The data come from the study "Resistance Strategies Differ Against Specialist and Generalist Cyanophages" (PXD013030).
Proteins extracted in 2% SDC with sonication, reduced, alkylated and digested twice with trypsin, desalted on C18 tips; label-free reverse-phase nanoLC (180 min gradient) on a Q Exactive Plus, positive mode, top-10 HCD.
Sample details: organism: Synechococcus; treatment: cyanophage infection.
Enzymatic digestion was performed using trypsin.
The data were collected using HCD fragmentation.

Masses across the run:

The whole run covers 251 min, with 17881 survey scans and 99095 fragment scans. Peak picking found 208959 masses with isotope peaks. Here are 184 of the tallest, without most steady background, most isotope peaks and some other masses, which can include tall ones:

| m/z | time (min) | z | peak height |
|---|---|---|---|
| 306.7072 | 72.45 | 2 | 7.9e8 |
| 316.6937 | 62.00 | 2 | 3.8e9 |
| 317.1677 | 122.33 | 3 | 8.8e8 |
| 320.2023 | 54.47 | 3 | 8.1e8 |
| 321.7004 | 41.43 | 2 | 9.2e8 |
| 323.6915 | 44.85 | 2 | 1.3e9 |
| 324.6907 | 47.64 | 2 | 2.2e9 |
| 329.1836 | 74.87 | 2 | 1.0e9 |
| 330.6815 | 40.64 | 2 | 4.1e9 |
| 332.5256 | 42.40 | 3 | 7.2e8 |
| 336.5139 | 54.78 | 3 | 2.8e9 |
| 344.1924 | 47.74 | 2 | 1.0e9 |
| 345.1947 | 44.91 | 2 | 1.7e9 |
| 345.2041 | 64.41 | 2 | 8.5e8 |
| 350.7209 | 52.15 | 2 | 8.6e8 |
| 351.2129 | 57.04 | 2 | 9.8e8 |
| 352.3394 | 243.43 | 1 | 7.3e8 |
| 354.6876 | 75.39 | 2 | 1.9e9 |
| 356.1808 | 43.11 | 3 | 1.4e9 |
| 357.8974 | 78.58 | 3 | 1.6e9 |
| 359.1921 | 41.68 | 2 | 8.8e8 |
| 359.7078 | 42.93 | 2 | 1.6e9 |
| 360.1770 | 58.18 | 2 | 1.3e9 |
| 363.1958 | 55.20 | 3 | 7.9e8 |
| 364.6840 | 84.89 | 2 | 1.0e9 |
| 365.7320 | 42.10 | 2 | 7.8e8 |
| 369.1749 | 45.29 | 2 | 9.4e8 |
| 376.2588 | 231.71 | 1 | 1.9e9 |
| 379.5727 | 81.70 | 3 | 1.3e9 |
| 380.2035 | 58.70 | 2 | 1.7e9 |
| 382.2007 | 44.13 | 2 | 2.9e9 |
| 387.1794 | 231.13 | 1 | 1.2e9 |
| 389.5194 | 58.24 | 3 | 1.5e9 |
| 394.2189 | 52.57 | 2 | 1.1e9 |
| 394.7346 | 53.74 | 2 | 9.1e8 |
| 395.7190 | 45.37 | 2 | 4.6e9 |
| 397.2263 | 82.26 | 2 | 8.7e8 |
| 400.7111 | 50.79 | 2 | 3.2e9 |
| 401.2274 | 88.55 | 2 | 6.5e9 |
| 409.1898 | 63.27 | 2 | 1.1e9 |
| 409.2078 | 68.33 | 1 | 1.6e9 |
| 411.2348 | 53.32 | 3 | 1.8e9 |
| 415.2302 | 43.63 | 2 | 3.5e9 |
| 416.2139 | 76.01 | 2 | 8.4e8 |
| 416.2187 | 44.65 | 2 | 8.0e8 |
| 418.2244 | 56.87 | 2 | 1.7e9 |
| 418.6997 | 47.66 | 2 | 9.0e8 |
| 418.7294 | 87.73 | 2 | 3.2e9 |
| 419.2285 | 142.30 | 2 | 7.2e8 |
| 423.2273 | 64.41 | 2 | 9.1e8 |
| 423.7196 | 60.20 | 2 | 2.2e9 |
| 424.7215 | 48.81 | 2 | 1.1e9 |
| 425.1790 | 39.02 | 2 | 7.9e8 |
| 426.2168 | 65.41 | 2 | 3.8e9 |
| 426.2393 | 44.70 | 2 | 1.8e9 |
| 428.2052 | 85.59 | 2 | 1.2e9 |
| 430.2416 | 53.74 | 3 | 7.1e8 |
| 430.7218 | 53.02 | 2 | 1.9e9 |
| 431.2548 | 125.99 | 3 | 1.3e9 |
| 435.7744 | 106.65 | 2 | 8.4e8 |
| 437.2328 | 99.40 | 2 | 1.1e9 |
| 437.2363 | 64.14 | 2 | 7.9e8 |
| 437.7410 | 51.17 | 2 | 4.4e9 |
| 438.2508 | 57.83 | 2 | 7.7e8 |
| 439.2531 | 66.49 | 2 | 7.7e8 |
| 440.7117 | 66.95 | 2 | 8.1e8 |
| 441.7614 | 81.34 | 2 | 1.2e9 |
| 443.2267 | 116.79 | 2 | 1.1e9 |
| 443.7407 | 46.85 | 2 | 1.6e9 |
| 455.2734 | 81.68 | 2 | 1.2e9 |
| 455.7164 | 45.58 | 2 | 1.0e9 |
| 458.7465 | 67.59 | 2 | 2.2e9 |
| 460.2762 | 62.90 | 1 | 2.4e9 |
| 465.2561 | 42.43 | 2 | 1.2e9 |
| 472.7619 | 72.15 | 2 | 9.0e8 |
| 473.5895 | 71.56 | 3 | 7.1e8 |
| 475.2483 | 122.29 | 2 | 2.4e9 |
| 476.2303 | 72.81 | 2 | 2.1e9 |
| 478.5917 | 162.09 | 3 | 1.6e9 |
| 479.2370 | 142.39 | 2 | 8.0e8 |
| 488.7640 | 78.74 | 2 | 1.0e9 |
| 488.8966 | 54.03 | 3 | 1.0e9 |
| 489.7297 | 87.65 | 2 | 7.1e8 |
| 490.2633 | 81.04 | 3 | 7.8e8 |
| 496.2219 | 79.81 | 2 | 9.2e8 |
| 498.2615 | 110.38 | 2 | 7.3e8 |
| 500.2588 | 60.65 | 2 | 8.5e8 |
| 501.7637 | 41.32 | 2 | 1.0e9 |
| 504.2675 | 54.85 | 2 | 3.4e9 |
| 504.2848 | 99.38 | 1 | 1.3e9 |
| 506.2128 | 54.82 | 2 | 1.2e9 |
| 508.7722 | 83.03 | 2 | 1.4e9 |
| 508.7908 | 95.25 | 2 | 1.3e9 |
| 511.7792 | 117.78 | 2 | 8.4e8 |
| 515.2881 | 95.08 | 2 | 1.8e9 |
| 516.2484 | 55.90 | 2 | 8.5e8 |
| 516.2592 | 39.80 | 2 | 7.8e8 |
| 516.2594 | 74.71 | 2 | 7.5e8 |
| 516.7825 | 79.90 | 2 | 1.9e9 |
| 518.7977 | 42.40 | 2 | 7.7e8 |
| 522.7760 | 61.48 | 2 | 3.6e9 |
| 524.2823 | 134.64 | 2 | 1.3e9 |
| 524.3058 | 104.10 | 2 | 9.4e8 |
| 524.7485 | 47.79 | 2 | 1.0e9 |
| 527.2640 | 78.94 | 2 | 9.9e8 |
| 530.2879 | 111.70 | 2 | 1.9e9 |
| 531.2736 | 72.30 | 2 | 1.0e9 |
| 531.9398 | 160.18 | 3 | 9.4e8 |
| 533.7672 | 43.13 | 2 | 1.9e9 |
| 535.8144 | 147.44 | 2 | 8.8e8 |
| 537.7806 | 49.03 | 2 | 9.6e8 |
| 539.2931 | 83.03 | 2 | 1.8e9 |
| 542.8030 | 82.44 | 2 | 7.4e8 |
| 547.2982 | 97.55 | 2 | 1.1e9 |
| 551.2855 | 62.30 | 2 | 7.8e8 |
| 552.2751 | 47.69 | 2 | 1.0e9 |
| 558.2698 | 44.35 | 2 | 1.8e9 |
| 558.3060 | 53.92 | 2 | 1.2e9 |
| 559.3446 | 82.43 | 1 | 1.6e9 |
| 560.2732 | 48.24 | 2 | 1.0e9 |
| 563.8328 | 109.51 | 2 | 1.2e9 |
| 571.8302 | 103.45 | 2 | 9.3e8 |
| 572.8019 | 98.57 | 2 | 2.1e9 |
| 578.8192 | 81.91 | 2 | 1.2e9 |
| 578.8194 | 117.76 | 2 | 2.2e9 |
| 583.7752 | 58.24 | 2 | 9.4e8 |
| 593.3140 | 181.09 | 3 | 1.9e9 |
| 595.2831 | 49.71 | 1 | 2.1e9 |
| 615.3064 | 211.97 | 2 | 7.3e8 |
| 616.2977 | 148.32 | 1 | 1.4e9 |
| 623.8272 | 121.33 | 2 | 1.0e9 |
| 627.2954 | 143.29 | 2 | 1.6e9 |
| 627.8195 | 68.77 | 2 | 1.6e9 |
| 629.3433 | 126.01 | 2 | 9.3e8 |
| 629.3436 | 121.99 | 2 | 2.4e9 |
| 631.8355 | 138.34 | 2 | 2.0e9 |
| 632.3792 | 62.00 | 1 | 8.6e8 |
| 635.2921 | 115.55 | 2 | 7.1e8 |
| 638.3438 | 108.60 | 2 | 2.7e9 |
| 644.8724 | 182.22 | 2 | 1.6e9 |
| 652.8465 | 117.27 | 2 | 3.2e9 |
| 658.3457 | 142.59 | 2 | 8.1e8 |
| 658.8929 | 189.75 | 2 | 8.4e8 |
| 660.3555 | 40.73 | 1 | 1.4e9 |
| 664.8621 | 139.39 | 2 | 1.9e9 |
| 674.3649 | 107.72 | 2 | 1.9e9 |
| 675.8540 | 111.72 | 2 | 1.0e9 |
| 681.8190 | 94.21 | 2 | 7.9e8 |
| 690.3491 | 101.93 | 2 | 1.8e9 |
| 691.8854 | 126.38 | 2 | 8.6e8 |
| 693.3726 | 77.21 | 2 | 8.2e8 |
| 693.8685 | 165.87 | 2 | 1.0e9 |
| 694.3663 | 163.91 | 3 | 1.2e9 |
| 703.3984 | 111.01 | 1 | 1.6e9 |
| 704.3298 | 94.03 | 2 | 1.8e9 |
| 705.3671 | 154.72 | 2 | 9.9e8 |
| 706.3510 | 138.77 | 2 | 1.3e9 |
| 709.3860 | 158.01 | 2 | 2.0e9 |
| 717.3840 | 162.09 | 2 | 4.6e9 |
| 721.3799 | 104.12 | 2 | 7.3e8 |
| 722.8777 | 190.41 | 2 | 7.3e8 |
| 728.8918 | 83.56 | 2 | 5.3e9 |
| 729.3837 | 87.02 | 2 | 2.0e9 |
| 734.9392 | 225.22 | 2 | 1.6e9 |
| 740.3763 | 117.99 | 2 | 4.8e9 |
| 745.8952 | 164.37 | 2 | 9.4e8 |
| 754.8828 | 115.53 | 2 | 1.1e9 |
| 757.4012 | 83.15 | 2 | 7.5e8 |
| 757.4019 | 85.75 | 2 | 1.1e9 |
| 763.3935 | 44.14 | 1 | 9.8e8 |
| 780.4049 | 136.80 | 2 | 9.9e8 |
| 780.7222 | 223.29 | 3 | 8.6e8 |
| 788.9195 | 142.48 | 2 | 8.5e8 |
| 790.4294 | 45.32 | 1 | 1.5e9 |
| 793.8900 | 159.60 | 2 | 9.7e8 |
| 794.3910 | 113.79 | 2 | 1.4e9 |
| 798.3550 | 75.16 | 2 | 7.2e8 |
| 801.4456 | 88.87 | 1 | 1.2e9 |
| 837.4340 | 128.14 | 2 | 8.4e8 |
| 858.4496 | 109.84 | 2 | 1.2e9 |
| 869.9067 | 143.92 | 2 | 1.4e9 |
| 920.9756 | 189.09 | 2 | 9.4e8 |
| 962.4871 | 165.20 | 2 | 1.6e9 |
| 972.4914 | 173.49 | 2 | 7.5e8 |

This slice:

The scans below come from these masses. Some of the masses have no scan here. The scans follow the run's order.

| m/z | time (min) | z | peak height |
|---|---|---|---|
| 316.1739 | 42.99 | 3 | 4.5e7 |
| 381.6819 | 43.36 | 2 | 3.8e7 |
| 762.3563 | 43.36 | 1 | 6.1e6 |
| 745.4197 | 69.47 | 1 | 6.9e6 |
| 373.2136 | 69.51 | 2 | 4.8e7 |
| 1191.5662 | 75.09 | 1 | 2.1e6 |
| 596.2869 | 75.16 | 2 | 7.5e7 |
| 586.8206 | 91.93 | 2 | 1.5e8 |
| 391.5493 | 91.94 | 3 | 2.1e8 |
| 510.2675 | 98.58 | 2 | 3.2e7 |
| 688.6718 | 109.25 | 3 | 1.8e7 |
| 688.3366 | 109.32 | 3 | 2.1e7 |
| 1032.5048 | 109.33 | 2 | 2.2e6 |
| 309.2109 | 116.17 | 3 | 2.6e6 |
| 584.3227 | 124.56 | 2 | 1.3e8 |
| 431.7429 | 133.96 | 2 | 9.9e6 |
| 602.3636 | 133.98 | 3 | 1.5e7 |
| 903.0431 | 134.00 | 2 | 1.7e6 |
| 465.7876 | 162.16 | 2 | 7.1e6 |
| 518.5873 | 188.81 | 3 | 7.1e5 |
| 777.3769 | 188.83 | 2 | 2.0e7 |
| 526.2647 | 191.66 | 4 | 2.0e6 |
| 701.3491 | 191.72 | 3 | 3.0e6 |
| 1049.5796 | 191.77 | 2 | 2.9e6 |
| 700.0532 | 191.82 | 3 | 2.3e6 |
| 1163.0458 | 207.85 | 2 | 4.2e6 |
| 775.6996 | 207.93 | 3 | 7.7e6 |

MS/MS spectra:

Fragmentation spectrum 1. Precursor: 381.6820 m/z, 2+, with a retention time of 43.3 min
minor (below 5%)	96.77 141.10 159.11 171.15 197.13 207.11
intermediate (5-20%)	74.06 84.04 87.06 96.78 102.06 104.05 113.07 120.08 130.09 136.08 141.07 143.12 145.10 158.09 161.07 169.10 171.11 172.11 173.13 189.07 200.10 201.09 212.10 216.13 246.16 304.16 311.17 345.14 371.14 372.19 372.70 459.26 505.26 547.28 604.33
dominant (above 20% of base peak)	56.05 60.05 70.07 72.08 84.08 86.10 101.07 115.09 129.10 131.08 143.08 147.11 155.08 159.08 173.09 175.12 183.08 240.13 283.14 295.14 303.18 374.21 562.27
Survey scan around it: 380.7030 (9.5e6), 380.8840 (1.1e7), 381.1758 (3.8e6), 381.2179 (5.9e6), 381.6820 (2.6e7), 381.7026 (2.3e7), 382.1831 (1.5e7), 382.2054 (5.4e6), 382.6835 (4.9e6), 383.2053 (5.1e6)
Best match: EAGMAGAR (0.99)
Peak identities:
* 175.12 = y1
* 246.16 = y2
* 303.18 = y3
* 374.21 = y4
* 505.26 = y5
* 562.27 = y6
* 201.09 = b2
* 158.09 = y1-NH3
* 183.08 = b2-H2O
* 371.14 = b4-H2O
* 102.06 = a1
* 173.09 = a2
* 200.10 = int(AGA)
* 84.04 = immonium E-H2O
* 104.05 = immonium M

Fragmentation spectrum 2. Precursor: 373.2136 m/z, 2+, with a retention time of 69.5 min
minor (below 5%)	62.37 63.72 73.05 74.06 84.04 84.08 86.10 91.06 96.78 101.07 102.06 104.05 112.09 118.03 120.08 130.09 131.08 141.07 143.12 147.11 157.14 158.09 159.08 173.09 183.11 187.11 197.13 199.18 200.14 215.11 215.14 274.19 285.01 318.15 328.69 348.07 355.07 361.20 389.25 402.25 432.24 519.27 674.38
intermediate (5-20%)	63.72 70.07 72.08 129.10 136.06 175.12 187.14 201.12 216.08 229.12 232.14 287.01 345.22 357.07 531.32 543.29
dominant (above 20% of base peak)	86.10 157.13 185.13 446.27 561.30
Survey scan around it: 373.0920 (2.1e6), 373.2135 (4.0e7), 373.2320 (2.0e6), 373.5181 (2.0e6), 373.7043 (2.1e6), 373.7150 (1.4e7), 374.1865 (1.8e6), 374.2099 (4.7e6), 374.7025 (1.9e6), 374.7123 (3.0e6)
Best match: ALDTIGR (0.99)
Peak identities:
* 175.12 = y1
* 232.14 = y2
* 345.22 = y3
* 446.27 = y4
* 561.30 = y5
* 674.38 = y6
* 185.13 = b2
* 158.09 = y1-NH3
* 215.11 = y2-NH3
* 543.29 = y5-H2O
* 328.69 = y6-H2O^2+
* 157.13 = a2
* 187.14 = int(TI-CO)
* 197.13 = int(TI-H2O)
* 201.12 = int(LD-CO)
* 215.14 = int(TI)
* 229.12 = int(LD)
* 74.06 = immonium T
* 86.10 = immonium L/I
* 112.09 = immonium R-NH3

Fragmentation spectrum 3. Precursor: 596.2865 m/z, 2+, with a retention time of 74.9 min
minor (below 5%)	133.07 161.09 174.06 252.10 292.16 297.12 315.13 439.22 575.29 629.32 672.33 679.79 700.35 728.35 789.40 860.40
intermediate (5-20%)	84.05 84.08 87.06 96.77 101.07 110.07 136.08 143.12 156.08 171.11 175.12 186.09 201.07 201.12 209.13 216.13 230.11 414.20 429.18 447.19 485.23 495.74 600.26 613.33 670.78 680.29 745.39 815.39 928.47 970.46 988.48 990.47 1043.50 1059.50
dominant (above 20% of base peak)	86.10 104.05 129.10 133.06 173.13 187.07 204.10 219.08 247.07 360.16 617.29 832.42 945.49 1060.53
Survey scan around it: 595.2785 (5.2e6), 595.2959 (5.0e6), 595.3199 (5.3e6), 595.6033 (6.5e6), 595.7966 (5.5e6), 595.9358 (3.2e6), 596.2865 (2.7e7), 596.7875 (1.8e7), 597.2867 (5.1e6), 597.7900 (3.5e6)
Best match: MDLSKPSTQAN (0.99)
Peak identities:
* 133.06 = y1
* 204.10 = y2
* 617.29 = y6
* 745.39 = y7
* 832.42 = y8
* 945.49 = y9
* 1060.53 = y10
* 247.07 = b2
* 360.16 = b3
* 447.19 = b4
* 575.29 = b5
* 672.33 = b6
* 988.48 = b9
* 186.09 = y2-H2O
* 187.07 = y2-NH3
* 315.13 = y3-NH3
* 600.26 = y6-NH3
* 728.35 = y7-NH3
* 815.39 = y8-NH3
* 928.47 = y9-NH3
* 1043.50 = y10-NH3
* 429.18 = b4-H2O
* 970.46 = b9-H2O
* 219.08 = a2
* 173.13 = int(LS-CO)
* 201.12 = int(LS)
* 216.13 = int(SK)
* 230.11 = int(TQ)
* 414.20 = int(PSTQ)
* 485.23 = int(PSTQA)
* 84.05 = immonium Q-NH3
* 84.08 = immonium K-NH3
* 86.10 = immonium L/I
* 87.06 = immonium N
* 101.07 = immonium Q
* 104.05 = immonium M

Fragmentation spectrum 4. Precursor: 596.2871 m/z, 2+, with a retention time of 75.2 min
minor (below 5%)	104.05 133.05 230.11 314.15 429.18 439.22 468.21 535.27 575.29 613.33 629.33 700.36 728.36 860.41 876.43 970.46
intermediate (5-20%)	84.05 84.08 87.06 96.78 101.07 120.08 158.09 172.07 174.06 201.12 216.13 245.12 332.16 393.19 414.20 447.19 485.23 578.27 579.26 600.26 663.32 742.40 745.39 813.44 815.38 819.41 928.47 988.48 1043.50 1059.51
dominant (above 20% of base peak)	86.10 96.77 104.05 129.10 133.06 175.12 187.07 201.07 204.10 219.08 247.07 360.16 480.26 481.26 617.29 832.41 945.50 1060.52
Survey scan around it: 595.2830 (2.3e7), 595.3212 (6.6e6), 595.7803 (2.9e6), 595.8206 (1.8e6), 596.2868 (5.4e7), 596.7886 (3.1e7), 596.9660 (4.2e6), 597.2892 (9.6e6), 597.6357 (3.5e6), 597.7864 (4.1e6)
Same precursor as scan 3 and at about the same time. Recurring here: that scan's b9, y1, y2, y6, y7, y8, y9 and y10.
Best match: MDLSKPSTQAN (0.99)
Peak identities:
* 133.06 = y1
* 204.10 = y2
* 332.16 = y3
* 617.29 = y6
* 745.39 = y7
* 832.41 = y8
* 945.50 = y9
* 1060.52 = y10
* 247.07 = b2
* 360.16 = b3
* 447.19 = b4
* 575.29 = b5
* 860.41 = b8
* 988.48 = b9
* 1059.51 = b10
* 187.07 = y2-NH3
* 314.15 = y3-H2O
* 600.26 = y6-NH3
* 728.36 = y7-NH3
* 815.38 = y8-NH3
* 928.47 = y9-NH3
* 1043.50 = y10-NH3
* 429.18 = b4-H2O
* 970.46 = b9-H2O
* 219.08 = a2
* 201.12 = int(LS)
* 216.13 = int(SK)
* 230.11 = int(TQ)
* 414.20 = int(PSTQ)
* 485.23 = int(PSTQA)
* 84.05 = immonium Q-NH3
* 84.08 = immonium K-NH3
* 86.10 = immonium L/I
* 87.06 = immonium N
* 101.07 = immonium Q
* 104.05 = immonium M

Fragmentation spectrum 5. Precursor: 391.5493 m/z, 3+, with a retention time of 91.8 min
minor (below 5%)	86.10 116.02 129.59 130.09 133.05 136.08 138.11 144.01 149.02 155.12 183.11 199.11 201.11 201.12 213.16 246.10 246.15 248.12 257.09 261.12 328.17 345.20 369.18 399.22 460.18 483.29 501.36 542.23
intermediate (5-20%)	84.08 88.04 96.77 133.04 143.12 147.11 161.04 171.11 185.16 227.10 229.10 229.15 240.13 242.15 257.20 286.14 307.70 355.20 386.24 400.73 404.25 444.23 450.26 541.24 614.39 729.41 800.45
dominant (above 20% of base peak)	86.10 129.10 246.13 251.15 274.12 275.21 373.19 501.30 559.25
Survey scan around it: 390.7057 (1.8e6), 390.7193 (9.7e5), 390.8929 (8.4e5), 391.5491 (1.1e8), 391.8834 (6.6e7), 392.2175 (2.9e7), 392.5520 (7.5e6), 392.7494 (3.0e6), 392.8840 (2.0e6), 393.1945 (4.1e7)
Best match: C[Carbamidomethyl]IVADLPEKK (0.99)
Peak identities:
* 147.11 = y1
* 275.21 = y2
* 138.11 = y2^2+
* 404.25 = y3
* 501.30 = y4
* 251.15 = y4^2+
* 614.39 = y5
* 307.70 = y5^2+
* 729.41 = y6
* 800.45 = y7
* 400.73 = y7^2+
* 450.26 = y8^2+
* 274.12 = b2
* 373.19 = b3
* 444.23 = b4
* 559.25 = b5
* 129.10 = y1-H2O
* 130.09 = y1-NH3
* 257.20 = y2-H2O
* 129.59 = y2-NH3^2+
* 386.24 = y3-H2O
* 483.29 = y4-H2O
* 242.15 = y4-H2O^2+
* 541.24 = b5-H2O
* 133.04 = a1
* 246.13 = a2
* 345.20 = a3
* 143.12 = int(VA-CO)
* 171.11 = int(VA)
* 185.16 = int(IV-CO)
* 199.11 = int(PE-CO)
* 213.16 = int(IV)
* 227.10 = int(PE)
* 286.14 = int(VAD)
* 355.20 = int(PEK)
* 399.22 = int(IVAD)
* 84.08 = immonium K-NH3
* 86.10 = immonium L/I
* 88.04 = immonium D

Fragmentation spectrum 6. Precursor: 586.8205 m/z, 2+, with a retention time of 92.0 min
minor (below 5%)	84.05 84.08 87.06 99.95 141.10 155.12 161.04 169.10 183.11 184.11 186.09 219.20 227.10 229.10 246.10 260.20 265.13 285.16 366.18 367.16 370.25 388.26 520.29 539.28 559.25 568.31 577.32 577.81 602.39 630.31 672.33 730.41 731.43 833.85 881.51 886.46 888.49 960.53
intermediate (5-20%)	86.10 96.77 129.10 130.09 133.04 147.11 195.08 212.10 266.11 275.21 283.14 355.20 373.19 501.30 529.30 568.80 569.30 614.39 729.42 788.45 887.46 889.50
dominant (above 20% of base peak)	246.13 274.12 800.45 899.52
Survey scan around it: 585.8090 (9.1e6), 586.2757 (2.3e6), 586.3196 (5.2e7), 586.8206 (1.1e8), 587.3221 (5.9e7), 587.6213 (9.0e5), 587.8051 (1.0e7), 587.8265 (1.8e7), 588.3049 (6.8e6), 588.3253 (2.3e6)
The same neutral mass as scan 5, in a different charge state and at about the same time. The peaks in common include scan 5's b2, b3, b5, y1, y2, y4, y5 and y7.
Best match: C[Carbamidomethyl]IVADLPEKK (0.99)
Peak identities:
* 147.11 = y1
* 275.21 = y2
* 501.30 = y4
* 614.39 = y5
* 800.45 = y7
* 899.52 = y8
* 274.12 = b2
* 373.19 = b3
* 559.25 = b5
* 672.33 = b6
* 129.10 = y1-H2O
* 130.09 = y1-NH3
* 881.51 = y8-H2O
* 133.04 = a1
* 246.13 = a2
* 577.81 = precursor-H2O^2+
* 227.10 = int(PE)
* 355.20 = int(PEK)
* 84.05 = immonium E-H2O
* 84.08 = immonium K-NH3
* 86.10 = immonium L/I

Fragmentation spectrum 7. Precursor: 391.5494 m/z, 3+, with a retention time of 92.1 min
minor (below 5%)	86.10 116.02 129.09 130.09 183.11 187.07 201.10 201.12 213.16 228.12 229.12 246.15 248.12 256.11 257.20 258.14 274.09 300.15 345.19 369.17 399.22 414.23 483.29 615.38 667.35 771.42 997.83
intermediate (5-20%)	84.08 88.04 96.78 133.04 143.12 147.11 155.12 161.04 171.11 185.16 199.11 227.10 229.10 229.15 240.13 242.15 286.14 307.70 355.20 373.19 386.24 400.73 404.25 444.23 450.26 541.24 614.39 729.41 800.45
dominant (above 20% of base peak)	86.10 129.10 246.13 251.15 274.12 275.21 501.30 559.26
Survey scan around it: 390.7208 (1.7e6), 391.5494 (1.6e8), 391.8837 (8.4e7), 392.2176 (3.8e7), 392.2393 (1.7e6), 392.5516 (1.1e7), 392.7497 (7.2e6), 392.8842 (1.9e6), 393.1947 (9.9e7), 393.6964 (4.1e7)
Same neutral mass as scan 6, at another charge and at about the same time. Recurring here: scan 6's b2, b3, b5, y1, y2, y4, y5 and y7.
Best match: C[Carbamidomethyl]IVADLPEKK (0.99)
Peak identities:
* 147.11 = y1
* 275.21 = y2
* 404.25 = y3
* 501.30 = y4
* 251.15 = y4^2+
* 614.39 = y5
* 307.70 = y5^2+
* 729.41 = y6
* 800.45 = y7
* 400.73 = y7^2+
* 450.26 = y8^2+
* 274.12 = b2
* 373.19 = b3
* 444.23 = b4
* 559.26 = b5
* 129.10 = y1-H2O
* 130.09 = y1-NH3
* 257.20 = y2-H2O
* 386.24 = y3-H2O
* 483.29 = y4-H2O
* 242.15 = y4-H2O^2+
* 256.11 = b2-H2O
* 541.24 = b5-H2O
* 133.04 = a1
* 246.13 = a2
* 345.19 = a3
* 143.12 = int(VA-CO)
* 171.11 = int(VA)
* 185.16 = int(IV-CO)
* 187.07 = int(AD)
* 199.11 = int(PE-CO)
* 201.12 = int(DL-CO)
* 213.16 = int(IV)
* 227.10 = int(PE)
* 229.12 = int(DL)
* 240.13 = int(EK-H2O)
* 258.14 = int(EK)
* 286.14 = int(VAD)
* 300.15 = int(ADL)
* 355.20 = int(PEK)
* 399.22 = int(IVAD)
* 84.08 = immonium K-NH3
* 86.10 = immonium L/I
* 88.04 = immonium D

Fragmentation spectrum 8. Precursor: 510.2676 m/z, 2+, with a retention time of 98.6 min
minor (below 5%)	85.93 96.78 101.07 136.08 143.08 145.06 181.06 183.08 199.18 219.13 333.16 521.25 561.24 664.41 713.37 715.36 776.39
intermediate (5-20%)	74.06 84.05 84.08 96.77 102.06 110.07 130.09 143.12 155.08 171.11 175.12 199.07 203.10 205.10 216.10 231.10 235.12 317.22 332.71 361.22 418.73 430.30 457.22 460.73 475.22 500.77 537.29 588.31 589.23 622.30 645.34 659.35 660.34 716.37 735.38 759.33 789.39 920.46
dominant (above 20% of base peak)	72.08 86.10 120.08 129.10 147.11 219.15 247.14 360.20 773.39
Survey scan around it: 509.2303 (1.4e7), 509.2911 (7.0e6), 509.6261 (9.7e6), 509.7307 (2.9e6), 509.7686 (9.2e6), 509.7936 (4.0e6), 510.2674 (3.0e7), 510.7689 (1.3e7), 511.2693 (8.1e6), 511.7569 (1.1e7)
Best match: VFGGALDGQR (0.99)
Peak identities:
* 175.12 = y1
* 360.20 = y3
* 475.22 = y4
* 588.31 = y5
* 659.35 = y6
* 716.37 = y7
* 773.39 = y8
* 920.46 = y9
* 460.73 = y9^2+
* 247.14 = b2
* 219.15 = a2
* 205.10 = int(FG)
* 333.16 = int(FGGA)
* 72.08 = immonium V
* 84.05 = immonium Q-NH3
* 86.10 = immonium L/I
* 101.07 = immonium Q
* 120.08 = immonium F

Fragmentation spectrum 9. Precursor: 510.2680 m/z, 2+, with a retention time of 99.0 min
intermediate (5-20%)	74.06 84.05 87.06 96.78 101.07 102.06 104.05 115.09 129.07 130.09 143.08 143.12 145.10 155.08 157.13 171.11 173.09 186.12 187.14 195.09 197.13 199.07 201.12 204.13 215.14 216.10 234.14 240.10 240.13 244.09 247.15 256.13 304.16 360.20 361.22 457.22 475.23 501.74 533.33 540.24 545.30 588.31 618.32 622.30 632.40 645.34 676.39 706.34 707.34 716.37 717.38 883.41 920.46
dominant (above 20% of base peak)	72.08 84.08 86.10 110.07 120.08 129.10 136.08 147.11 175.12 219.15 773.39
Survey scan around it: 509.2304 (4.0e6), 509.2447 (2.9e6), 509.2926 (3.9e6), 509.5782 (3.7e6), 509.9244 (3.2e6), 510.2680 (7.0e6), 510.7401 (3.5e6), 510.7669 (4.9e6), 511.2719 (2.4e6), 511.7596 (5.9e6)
The same precursor as scan 8 and at about the same time. Recurring here: scan 8's b2, y1, y3, y4, y5, y7, y8 and y9.
Best match: VFGGALDGQR (0.99)
Peak identities:
* 175.12 = y1
* 360.20 = y3
* 475.23 = y4
* 588.31 = y5
* 716.37 = y7
* 773.39 = y8
* 920.46 = y9
* 247.15 = b2
* 304.16 = b3
* 545.30 = b6
* 457.22 = y4-H2O
* 219.15 = a2
* 129.07 = int(GA)
* 72.08 = immonium V
* 84.05 = immonium Q-NH3
* 86.10 = immonium L/I
* 101.07 = immonium Q
* 120.08 = immonium F

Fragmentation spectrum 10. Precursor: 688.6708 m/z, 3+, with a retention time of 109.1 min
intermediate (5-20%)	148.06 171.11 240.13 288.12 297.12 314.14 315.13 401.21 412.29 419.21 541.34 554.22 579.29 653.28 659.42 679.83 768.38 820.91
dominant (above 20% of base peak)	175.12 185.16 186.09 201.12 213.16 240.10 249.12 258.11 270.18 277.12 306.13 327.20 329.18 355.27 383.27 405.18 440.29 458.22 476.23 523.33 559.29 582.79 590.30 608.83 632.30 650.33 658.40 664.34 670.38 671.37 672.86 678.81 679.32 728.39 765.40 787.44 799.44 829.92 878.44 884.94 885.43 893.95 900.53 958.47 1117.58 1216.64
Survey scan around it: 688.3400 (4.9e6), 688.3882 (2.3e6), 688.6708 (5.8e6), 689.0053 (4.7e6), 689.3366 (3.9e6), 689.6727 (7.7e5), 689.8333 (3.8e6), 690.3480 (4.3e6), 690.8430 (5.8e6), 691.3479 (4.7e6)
Best match: FEQEGQQVGC[Carbamidomethyl]IEGANLRK selected as M+1 (0.99)
Peak identities:
* 658.40 = y6
* 787.44 = y7
* 900.53 = y8
* 1117.58 = y10
* 559.29 = y10^2+
* 1216.64 = y11
* 608.83 = y11^2+
* 672.86 = y12^2+
* 765.40 = y14^2+
* 829.92 = y15^2+
* 893.95 = y16^2+
* 958.47 = y17^2+
* 277.12 = b2
* 405.18 = b3
* 664.34 = y12-NH3^2+
* 820.91 = y15-H2O^2+
* 884.94 = y16-H2O^2+
* 885.43 = y16-NH3^2+
* 249.12 = a2
* 186.09 = int(GQ)
* 240.10 = int(EQ-H2O)
* 258.11 = int(EQ)
* 297.12 = int(QEG-H2O)
* 314.14 = int(GQQ)
* 315.13 = int(QEG)

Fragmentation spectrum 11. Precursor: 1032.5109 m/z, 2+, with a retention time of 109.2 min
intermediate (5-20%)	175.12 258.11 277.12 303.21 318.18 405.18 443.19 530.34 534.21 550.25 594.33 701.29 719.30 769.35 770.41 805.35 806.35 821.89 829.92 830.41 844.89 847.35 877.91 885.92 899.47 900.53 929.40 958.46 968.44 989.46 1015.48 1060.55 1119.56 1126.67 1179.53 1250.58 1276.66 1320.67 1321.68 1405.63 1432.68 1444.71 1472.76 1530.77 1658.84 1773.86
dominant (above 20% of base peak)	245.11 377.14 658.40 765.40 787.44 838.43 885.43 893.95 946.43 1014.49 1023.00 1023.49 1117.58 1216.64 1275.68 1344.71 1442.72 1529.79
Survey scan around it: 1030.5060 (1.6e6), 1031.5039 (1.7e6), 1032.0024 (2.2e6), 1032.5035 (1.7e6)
Best match: FEQEGQQVGC[Carbamidomethyl]IEGANLRK selected as M+1 (0.90)
Peak identities:
* 303.21 = y2
* 530.34 = y4
* 658.40 = y6
* 787.44 = y7
* 900.53 = y8
* 1060.55 = y9
* 1117.58 = y10
* 1216.64 = y11
* 1344.71 = y12
* 1472.76 = y13
* 1529.79 = y14
* 765.40 = y14^2+
* 1658.84 = y15
* 829.92 = y15^2+
* 893.95 = y16^2+
* 958.46 = y17^2+
* 277.12 = b2
* 405.18 = b3
* 534.21 = b4
* 719.30 = b6
* 847.35 = b7
* 946.43 = b8
* 770.41 = y7-NH3
* 885.43 = y16-NH3^2+
* 701.29 = b6-H2O
* 929.40 = b8-NH3
* 1023.00 = precursor-H2O^2+
* 1023.49 = precursor-NH3^2+
* 258.11 = int(EQ)
* 443.19 = int(QEGQ)

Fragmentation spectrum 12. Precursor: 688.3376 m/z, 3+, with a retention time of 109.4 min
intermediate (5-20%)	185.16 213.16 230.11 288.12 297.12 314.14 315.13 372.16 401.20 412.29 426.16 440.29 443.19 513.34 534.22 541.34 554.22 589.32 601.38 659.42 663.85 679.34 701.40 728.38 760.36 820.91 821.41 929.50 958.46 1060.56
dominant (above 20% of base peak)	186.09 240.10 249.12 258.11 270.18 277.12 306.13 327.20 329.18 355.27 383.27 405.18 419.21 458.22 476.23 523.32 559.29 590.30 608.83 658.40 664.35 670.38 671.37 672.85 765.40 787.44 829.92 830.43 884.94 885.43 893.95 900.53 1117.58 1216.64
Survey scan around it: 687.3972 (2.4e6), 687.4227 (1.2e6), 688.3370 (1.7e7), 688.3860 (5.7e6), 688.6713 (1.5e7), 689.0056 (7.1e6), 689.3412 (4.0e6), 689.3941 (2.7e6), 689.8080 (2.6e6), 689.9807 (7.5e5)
Best match: FEQEGQQVGC[Carbamidomethyl]IEGANLRK (0.99)
Peak identities:
* 601.38 = y5
* 658.40 = y6
* 787.44 = y7
* 900.53 = y8
* 1060.56 = y9
* 1117.58 = y10
* 559.29 = y10^2+
* 1216.64 = y11
* 608.83 = y11^2+
* 672.85 = y12^2+
* 765.40 = y14^2+
* 829.92 = y15^2+
* 893.95 = y16^2+
* 958.46 = y17^2+
* 277.12 = b2
* 405.18 = b3
* 534.22 = b4
* 663.85 = y12-H2O^2+
* 664.35 = y12-NH3^2+
* 728.38 = y13-NH3^2+
* 820.91 = y15-H2O^2+
* 821.41 = y15-NH3^2+
* 884.94 = y16-H2O^2+
* 885.43 = y16-NH3^2+
* 249.12 = a2
* 186.09 = int(GQ)
* 230.11 = int(EQ-CO)
* 240.10 = int(EQ-H2O)
* 258.11 = int(EQ)
* 297.12 = int(QEG-H2O)
* 314.14 = int(GQQ)
* 315.13 = int(QEG)
* 443.19 = int(QEGQ)

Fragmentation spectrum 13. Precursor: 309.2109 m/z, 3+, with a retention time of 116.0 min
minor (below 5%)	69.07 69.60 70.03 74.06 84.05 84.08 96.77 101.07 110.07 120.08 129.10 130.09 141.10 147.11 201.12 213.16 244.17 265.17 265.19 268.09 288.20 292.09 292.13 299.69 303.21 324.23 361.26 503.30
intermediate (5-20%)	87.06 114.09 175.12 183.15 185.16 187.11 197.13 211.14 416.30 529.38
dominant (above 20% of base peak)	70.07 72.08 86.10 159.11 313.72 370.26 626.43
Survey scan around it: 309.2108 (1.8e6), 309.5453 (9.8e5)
Best match: SVLPLLKR (0.99)
Peak identities:
* 175.12 = y1
* 303.21 = y2
* 416.30 = y3
* 529.38 = y4
* 265.19 = y4^2+
* 626.43 = y5
* 313.72 = y5^2+
* 370.26 = y6^2+
* 187.11 = b2
* 159.11 = a2
* 183.15 = int(LP-CO)
* 185.16 = int(VL-CO)
* 211.14 = int(LP)
* 213.16 = int(VL)
* 324.23 = int(LPL)
* 70.07 = immonium P
* 72.08 = immonium V
* 84.08 = immonium K-NH3
* 86.10 = immonium L/I

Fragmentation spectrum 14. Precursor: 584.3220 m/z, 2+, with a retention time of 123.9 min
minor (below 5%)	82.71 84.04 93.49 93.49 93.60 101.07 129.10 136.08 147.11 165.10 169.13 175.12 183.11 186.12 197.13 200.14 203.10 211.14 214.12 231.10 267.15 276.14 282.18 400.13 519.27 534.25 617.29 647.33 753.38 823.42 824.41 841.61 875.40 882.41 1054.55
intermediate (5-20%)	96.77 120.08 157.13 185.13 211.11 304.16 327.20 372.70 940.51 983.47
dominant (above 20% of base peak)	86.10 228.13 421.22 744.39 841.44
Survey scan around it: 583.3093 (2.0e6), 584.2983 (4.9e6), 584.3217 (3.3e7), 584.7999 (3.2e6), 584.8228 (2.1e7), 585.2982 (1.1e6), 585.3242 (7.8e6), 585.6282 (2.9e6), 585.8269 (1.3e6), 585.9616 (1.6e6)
Best match: INVPPLTEER (0.99)
Peak identities:
* 175.12 = y1
* 304.16 = y2
* 534.25 = y4
* 647.33 = y5
* 744.39 = y6
* 372.70 = y6^2+
* 841.44 = y7
* 421.22 = y7^2+
* 940.51 = y8
* 1054.55 = y9
* 228.13 = b2
* 327.20 = b3
* 823.42 = y7-H2O
* 824.41 = y7-NH3
* 211.11 = b2-NH3
* 200.14 = a2
* 169.13 = int(VP-CO)
* 186.12 = int(NV-CO)
* 197.13 = int(VP)
* 203.10 = int(TE-CO)
* 211.14 = int(PL)
* 214.12 = int(NV)
* 231.10 = int(TE)
* 84.04 = immonium E-H2O
* 86.10 = immonium L/I

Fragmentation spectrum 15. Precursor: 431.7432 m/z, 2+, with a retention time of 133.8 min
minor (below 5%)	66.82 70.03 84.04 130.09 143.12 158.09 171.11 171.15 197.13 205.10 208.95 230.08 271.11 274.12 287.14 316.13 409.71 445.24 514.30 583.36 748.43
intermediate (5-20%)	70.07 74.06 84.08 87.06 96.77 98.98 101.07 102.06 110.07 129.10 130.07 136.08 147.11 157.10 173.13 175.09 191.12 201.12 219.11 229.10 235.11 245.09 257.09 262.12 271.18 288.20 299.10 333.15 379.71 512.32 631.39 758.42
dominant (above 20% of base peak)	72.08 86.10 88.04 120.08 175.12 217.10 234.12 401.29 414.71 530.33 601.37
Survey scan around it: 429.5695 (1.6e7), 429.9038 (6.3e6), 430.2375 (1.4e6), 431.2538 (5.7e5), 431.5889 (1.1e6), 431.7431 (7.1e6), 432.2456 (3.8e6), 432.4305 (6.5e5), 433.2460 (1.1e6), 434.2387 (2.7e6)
Best match: NFAEILR (0.99)
Peak identities:
* 175.12 = y1
* 288.20 = y2
* 401.29 = y3
* 530.33 = y4
* 601.37 = y5
* 748.43 = y6
* 262.12 = b2
* 333.15 = b3
* 158.09 = y1-NH3
* 271.18 = y2-NH3
* 512.32 = y4-H2O
* 583.36 = y5-H2O
* 245.09 = b2-NH3
* 316.13 = b3-NH3
* 87.06 = a1
* 234.12 = a2
* 191.12 = int(FA-CO)
* 219.11 = int(FA)
* 84.04 = immonium E-H2O
* 86.10 = immonium L/I
* 102.06 = immonium E
* 120.08 = immonium F

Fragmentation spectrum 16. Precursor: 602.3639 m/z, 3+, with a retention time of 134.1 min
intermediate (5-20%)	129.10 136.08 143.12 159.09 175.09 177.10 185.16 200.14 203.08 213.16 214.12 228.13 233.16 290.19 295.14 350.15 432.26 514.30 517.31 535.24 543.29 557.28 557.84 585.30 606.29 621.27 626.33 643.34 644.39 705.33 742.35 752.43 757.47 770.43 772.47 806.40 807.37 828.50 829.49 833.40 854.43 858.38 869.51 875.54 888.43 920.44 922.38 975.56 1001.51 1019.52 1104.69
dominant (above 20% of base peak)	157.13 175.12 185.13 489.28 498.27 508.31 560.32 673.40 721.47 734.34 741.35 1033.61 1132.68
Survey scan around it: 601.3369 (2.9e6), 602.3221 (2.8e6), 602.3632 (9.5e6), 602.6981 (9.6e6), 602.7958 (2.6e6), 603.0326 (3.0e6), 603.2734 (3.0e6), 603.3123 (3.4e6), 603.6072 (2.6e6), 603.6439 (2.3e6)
Best match: VLIRPAAPGTGVIAGGSIR (0.99)
Peak identities:
* 175.12 = y1
* 432.26 = y4
* 489.28 = y5
* 560.32 = y6
* 673.40 = y7
* 772.47 = y8
* 829.49 = y9
* 213.16 = b2
* 721.47 = b7
* 875.54 = b9
* 1033.61 = b11
* 517.31 = b11^2+
* 1132.68 = b12
* 543.29 = y6-NH3
* 233.16 = b4-NH3^2+
* 508.31 = b11-H2O^2+
* 557.84 = b12-H2O^2+
* 185.16 = a2
* 1104.69 = a12
* 157.13 = int(IA-CO)
* 185.13 = int(IA)

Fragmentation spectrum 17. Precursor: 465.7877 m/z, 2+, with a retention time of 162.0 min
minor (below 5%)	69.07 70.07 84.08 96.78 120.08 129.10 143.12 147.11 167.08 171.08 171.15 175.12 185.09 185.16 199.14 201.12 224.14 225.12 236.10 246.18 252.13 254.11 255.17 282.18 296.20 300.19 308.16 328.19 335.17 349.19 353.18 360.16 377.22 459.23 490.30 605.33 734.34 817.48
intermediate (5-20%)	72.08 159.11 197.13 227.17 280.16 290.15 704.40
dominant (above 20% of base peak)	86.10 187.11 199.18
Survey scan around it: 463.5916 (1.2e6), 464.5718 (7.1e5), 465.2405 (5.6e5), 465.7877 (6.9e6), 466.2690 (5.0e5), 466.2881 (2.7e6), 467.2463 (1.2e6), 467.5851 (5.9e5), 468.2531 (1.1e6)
Best match: LIVDLMVK (0.99)
Peak identities:
* 147.11 = y1
* 246.18 = y2
* 377.22 = y3
* 490.30 = y4
* 605.33 = y5
* 704.40 = y6
* 817.48 = y7
* 227.17 = b2
* 129.10 = y1-H2O
* 199.18 = a2
* 328.19 = int(IVD)
* 360.16 = int(DLM)
* 459.23 = int(VDLM)
* 72.08 = immonium V
* 84.08 = immonium K-NH3
* 86.10 = immonium L/I

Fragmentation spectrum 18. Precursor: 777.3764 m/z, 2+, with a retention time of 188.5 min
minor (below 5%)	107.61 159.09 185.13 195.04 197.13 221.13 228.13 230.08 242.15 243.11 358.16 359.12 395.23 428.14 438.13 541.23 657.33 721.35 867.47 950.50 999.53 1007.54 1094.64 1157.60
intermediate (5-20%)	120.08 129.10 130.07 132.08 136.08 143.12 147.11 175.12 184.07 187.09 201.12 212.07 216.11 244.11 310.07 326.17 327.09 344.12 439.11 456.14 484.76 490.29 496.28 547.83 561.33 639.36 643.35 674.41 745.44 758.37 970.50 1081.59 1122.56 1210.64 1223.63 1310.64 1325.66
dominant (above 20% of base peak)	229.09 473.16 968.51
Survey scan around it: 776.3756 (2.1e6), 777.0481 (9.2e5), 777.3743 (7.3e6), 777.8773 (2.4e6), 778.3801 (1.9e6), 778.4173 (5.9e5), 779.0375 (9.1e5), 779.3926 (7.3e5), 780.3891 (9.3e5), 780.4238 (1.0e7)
Best match: NNDELPLDFTFTK (0.99)
Peak identities:
* 147.11 = y1
* 395.23 = y3
* 496.28 = y4
* 643.35 = y5
* 758.37 = y6
* 968.51 = y8
* 484.76 = y8^2+
* 1081.59 = y9
* 1210.64 = y10
* 1325.66 = y11
* 229.09 = b2
* 344.12 = b3
* 473.16 = b4
* 129.10 = y1-H2O
* 950.50 = y8-H2O
* 212.07 = b2-NH3
* 327.09 = b3-NH3
* 456.14 = b4-NH3
* 230.08 = int(ND)
* 326.17 = int(PLD)
* 358.16 = int(DEL)
* 359.12 = int(NDE)
* 721.35 = int(PLDFTF)
* 120.08 = immonium F

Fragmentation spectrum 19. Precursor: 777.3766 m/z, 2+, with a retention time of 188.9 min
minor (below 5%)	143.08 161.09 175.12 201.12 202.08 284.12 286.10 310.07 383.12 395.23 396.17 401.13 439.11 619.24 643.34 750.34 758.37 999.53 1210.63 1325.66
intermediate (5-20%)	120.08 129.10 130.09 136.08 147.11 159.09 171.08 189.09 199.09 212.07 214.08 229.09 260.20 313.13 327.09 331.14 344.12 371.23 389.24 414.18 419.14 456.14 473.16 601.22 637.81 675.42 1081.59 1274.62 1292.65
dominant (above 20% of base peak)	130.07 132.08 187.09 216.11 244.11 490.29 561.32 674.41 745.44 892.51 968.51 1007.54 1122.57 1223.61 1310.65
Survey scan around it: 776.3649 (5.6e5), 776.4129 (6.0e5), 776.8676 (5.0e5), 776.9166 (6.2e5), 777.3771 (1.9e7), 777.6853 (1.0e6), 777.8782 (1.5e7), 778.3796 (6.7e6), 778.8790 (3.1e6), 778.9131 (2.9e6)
The same precursor as scan 18 and at about the same time. Recurring here: that scan's y1, y3, y5, y6, y8, y9, y10 and y11.
Best match: NNDELPLDFTFTK (0.99)
Peak identities:
* 147.11 = y1
* 395.23 = y3
* 643.34 = y5
* 758.37 = y6
* 968.51 = y8
* 1081.59 = y9
* 1210.63 = y10
* 1325.66 = y11
* 229.09 = b2
* 344.12 = b3
* 473.16 = b4
* 129.10 = y1-H2O
* 130.09 = y1-NH3
* 212.07 = b2-NH3
* 327.09 = b3-NH3
* 456.14 = b4-NH3
* 120.08 = immonium F

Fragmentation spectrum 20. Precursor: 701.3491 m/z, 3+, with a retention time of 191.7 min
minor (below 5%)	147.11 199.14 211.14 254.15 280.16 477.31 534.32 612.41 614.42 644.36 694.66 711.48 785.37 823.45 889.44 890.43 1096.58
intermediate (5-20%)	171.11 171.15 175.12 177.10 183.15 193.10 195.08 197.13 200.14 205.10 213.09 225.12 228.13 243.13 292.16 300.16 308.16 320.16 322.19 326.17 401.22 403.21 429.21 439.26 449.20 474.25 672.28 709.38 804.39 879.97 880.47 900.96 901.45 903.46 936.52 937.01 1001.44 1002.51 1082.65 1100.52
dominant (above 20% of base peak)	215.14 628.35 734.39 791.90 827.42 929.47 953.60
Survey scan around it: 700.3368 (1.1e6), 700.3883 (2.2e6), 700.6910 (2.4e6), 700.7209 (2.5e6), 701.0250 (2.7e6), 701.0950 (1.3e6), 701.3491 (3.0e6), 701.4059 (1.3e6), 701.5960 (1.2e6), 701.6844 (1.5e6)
Best match: FGEKDLNVVVSELEAC[Carbamidomethyl]HR (0.90)
Peak identities:
* 175.12 = y1
* 672.28 = y5
* 785.37 = y6
* 1001.44 = y8
* 1100.52 = y9
* 205.10 = b2
* 804.39 = b7
* 903.46 = b8
* 1002.51 = b9
* 449.20 = y7-NH3^2+
* 177.10 = a2

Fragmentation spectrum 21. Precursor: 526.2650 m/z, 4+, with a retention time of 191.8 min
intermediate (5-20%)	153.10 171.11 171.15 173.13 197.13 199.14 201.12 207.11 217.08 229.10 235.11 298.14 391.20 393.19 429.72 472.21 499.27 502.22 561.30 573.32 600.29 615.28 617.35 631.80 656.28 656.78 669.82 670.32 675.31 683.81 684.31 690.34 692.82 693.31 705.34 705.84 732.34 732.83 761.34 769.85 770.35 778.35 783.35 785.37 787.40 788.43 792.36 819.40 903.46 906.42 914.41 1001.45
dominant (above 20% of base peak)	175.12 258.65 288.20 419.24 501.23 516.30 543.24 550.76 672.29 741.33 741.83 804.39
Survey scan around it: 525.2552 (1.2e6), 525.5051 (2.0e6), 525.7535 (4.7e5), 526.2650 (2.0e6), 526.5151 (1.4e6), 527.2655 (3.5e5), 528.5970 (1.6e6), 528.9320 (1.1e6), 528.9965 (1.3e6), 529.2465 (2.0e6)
Same neutral mass as scan 20, at another charge and at about the same time. Shared peaks include that scan's b7, b8, y1, y5, y6 and y8.
Best match: FGEKDLNVVVSELEAC[Carbamidomethyl]HR (0.99)
Peak identities:
* 175.12 = y1
* 472.21 = y3
* 543.24 = y4
* 672.29 = y5
* 785.37 = y6
* 393.19 = y6^2+
* 914.41 = y7
* 1001.45 = y8
* 501.23 = y8^2+
* 550.76 = y9^2+
* 600.29 = y10^2+
* 690.34 = b6
* 804.39 = b7
* 903.46 = b8

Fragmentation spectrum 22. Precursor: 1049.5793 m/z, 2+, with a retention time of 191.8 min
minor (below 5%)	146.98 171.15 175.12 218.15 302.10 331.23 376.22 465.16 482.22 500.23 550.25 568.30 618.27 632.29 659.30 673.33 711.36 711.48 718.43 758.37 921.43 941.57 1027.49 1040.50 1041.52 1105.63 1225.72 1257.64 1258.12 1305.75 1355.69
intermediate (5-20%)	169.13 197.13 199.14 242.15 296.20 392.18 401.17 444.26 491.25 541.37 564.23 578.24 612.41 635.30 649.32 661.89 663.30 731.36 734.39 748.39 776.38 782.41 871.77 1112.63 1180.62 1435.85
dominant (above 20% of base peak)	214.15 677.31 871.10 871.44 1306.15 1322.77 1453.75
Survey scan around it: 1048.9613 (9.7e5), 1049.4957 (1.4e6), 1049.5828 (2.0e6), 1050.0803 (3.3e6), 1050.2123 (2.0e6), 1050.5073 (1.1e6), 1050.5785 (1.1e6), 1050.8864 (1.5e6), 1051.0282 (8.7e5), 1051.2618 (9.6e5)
Best match: VVGEDYLPLGNTEVAPIIAK (0.99)
Peak identities:
* 218.15 = y2
* 331.23 = y3
* 541.37 = y5
* 612.41 = y6
* 711.48 = y7
* 941.57 = y9
* 1112.63 = y11
* 1225.72 = y12
* 1322.77 = y13
* 661.89 = y13^2+
* 1435.85 = y14
* 718.43 = y14^2+
* 199.14 = b2
* 500.23 = b5
* 663.30 = b6
* 776.38 = b7
* 1305.75 = y13-NH3
* 482.22 = b5-H2O
* 758.37 = b7-H2O
* 171.15 = a2
* 635.30 = a6
* 748.39 = a7
* 302.10 = int(GED)
* 392.18 = int(DYL)
* 401.17 = int(VGED)
* 465.16 = int(GEDY)

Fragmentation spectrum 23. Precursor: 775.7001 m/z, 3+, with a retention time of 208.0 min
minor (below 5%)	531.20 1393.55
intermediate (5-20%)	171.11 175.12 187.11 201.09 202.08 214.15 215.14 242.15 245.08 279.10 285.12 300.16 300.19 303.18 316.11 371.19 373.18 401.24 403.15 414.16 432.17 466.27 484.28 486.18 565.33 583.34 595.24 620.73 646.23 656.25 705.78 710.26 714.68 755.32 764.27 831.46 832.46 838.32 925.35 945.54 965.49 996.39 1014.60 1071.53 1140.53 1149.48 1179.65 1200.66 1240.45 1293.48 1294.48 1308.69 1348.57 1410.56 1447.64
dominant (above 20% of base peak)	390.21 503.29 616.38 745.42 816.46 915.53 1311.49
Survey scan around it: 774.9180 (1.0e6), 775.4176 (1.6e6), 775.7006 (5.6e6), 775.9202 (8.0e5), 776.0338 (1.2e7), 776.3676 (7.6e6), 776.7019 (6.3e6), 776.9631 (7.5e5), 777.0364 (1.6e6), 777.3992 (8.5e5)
Best match: NSTEYDQSAEDAVVAELISQR (0.99)
Peak identities:
* 175.12 = y1
* 303.18 = y2
* 390.21 = y3
* 503.29 = y4
* 616.38 = y5
* 745.42 = y6
* 816.46 = y7
* 915.53 = y8
* 1014.60 = y9
* 1200.66 = y11
* 202.08 = b2
* 432.17 = b4
* 595.24 = b5
* 710.26 = b6
* 838.32 = b7
* 925.35 = b8
* 996.39 = b9
* 1240.45 = b11
* 1311.49 = b12
* 1410.56 = b13
* 373.18 = y3-NH3
* 285.12 = b3-H2O
* 414.16 = b4-H2O
* 1293.48 = b12-H2O
* 1294.48 = b12-NH3
* 171.11 = int(AV)
* 201.09 = int(AE)
* 245.08 = int(ED)
* 300.16 = int(VAE)
* 316.11 = int(AED)
* 403.15 = int(SAED)

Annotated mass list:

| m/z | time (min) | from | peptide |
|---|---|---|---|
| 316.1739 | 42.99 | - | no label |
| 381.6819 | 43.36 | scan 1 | EAGMAGAR |
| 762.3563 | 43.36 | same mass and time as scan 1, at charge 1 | EAGMAGAR |
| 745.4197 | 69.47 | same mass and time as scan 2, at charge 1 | ALDTIGR |
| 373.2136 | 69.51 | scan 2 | ALDTIGR |
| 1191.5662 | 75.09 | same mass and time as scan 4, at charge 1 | MDLSKPSTQAN |
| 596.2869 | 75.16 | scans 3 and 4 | MDLSKPSTQAN |
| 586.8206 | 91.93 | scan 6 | C[Carbamidomethyl]IVADLPEKK |
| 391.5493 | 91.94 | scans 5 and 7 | C[Carbamidomethyl]IVADLPEKK |
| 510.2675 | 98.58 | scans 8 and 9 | VFGGALDGQR |
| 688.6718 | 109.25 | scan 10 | FEQEGQQVGC[Carbamidomethyl]IEGANLRK selected as M+1 |
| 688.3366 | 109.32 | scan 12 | FEQEGQQVGC[Carbamidomethyl]IEGANLRK |
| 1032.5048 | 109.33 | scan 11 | FEQEGQQVGC[Carbamidomethyl]IEGANLRK selected as M+1 |
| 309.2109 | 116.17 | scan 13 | SVLPLLKR |
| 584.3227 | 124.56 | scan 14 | INVPPLTEER |
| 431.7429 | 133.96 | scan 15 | NFAEILR |
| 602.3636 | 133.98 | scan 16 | VLIRPAAPGTGVIAGGSIR |
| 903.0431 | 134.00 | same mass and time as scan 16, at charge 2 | VLIRPAAPGTGVIAGGSIR |
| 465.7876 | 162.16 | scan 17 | LIVDLMVK |
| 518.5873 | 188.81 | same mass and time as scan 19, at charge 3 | NNDELPLDFTFTK |
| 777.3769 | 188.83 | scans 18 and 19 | NNDELPLDFTFTK |
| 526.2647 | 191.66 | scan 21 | FGEKDLNVVVSELEAC[Carbamidomethyl]HR |
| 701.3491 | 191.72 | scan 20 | FGEKDLNVVVSELEAC[Carbamidomethyl]HR |
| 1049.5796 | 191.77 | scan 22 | VVGEDYLPLGNTEVAPIIAK |
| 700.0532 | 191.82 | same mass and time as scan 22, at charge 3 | VVGEDYLPLGNTEVAPIIAK |
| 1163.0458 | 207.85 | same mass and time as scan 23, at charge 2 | NSTEYDQSAEDAVVAELISQR |
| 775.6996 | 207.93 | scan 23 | NSTEYDQSAEDAVVAELISQR |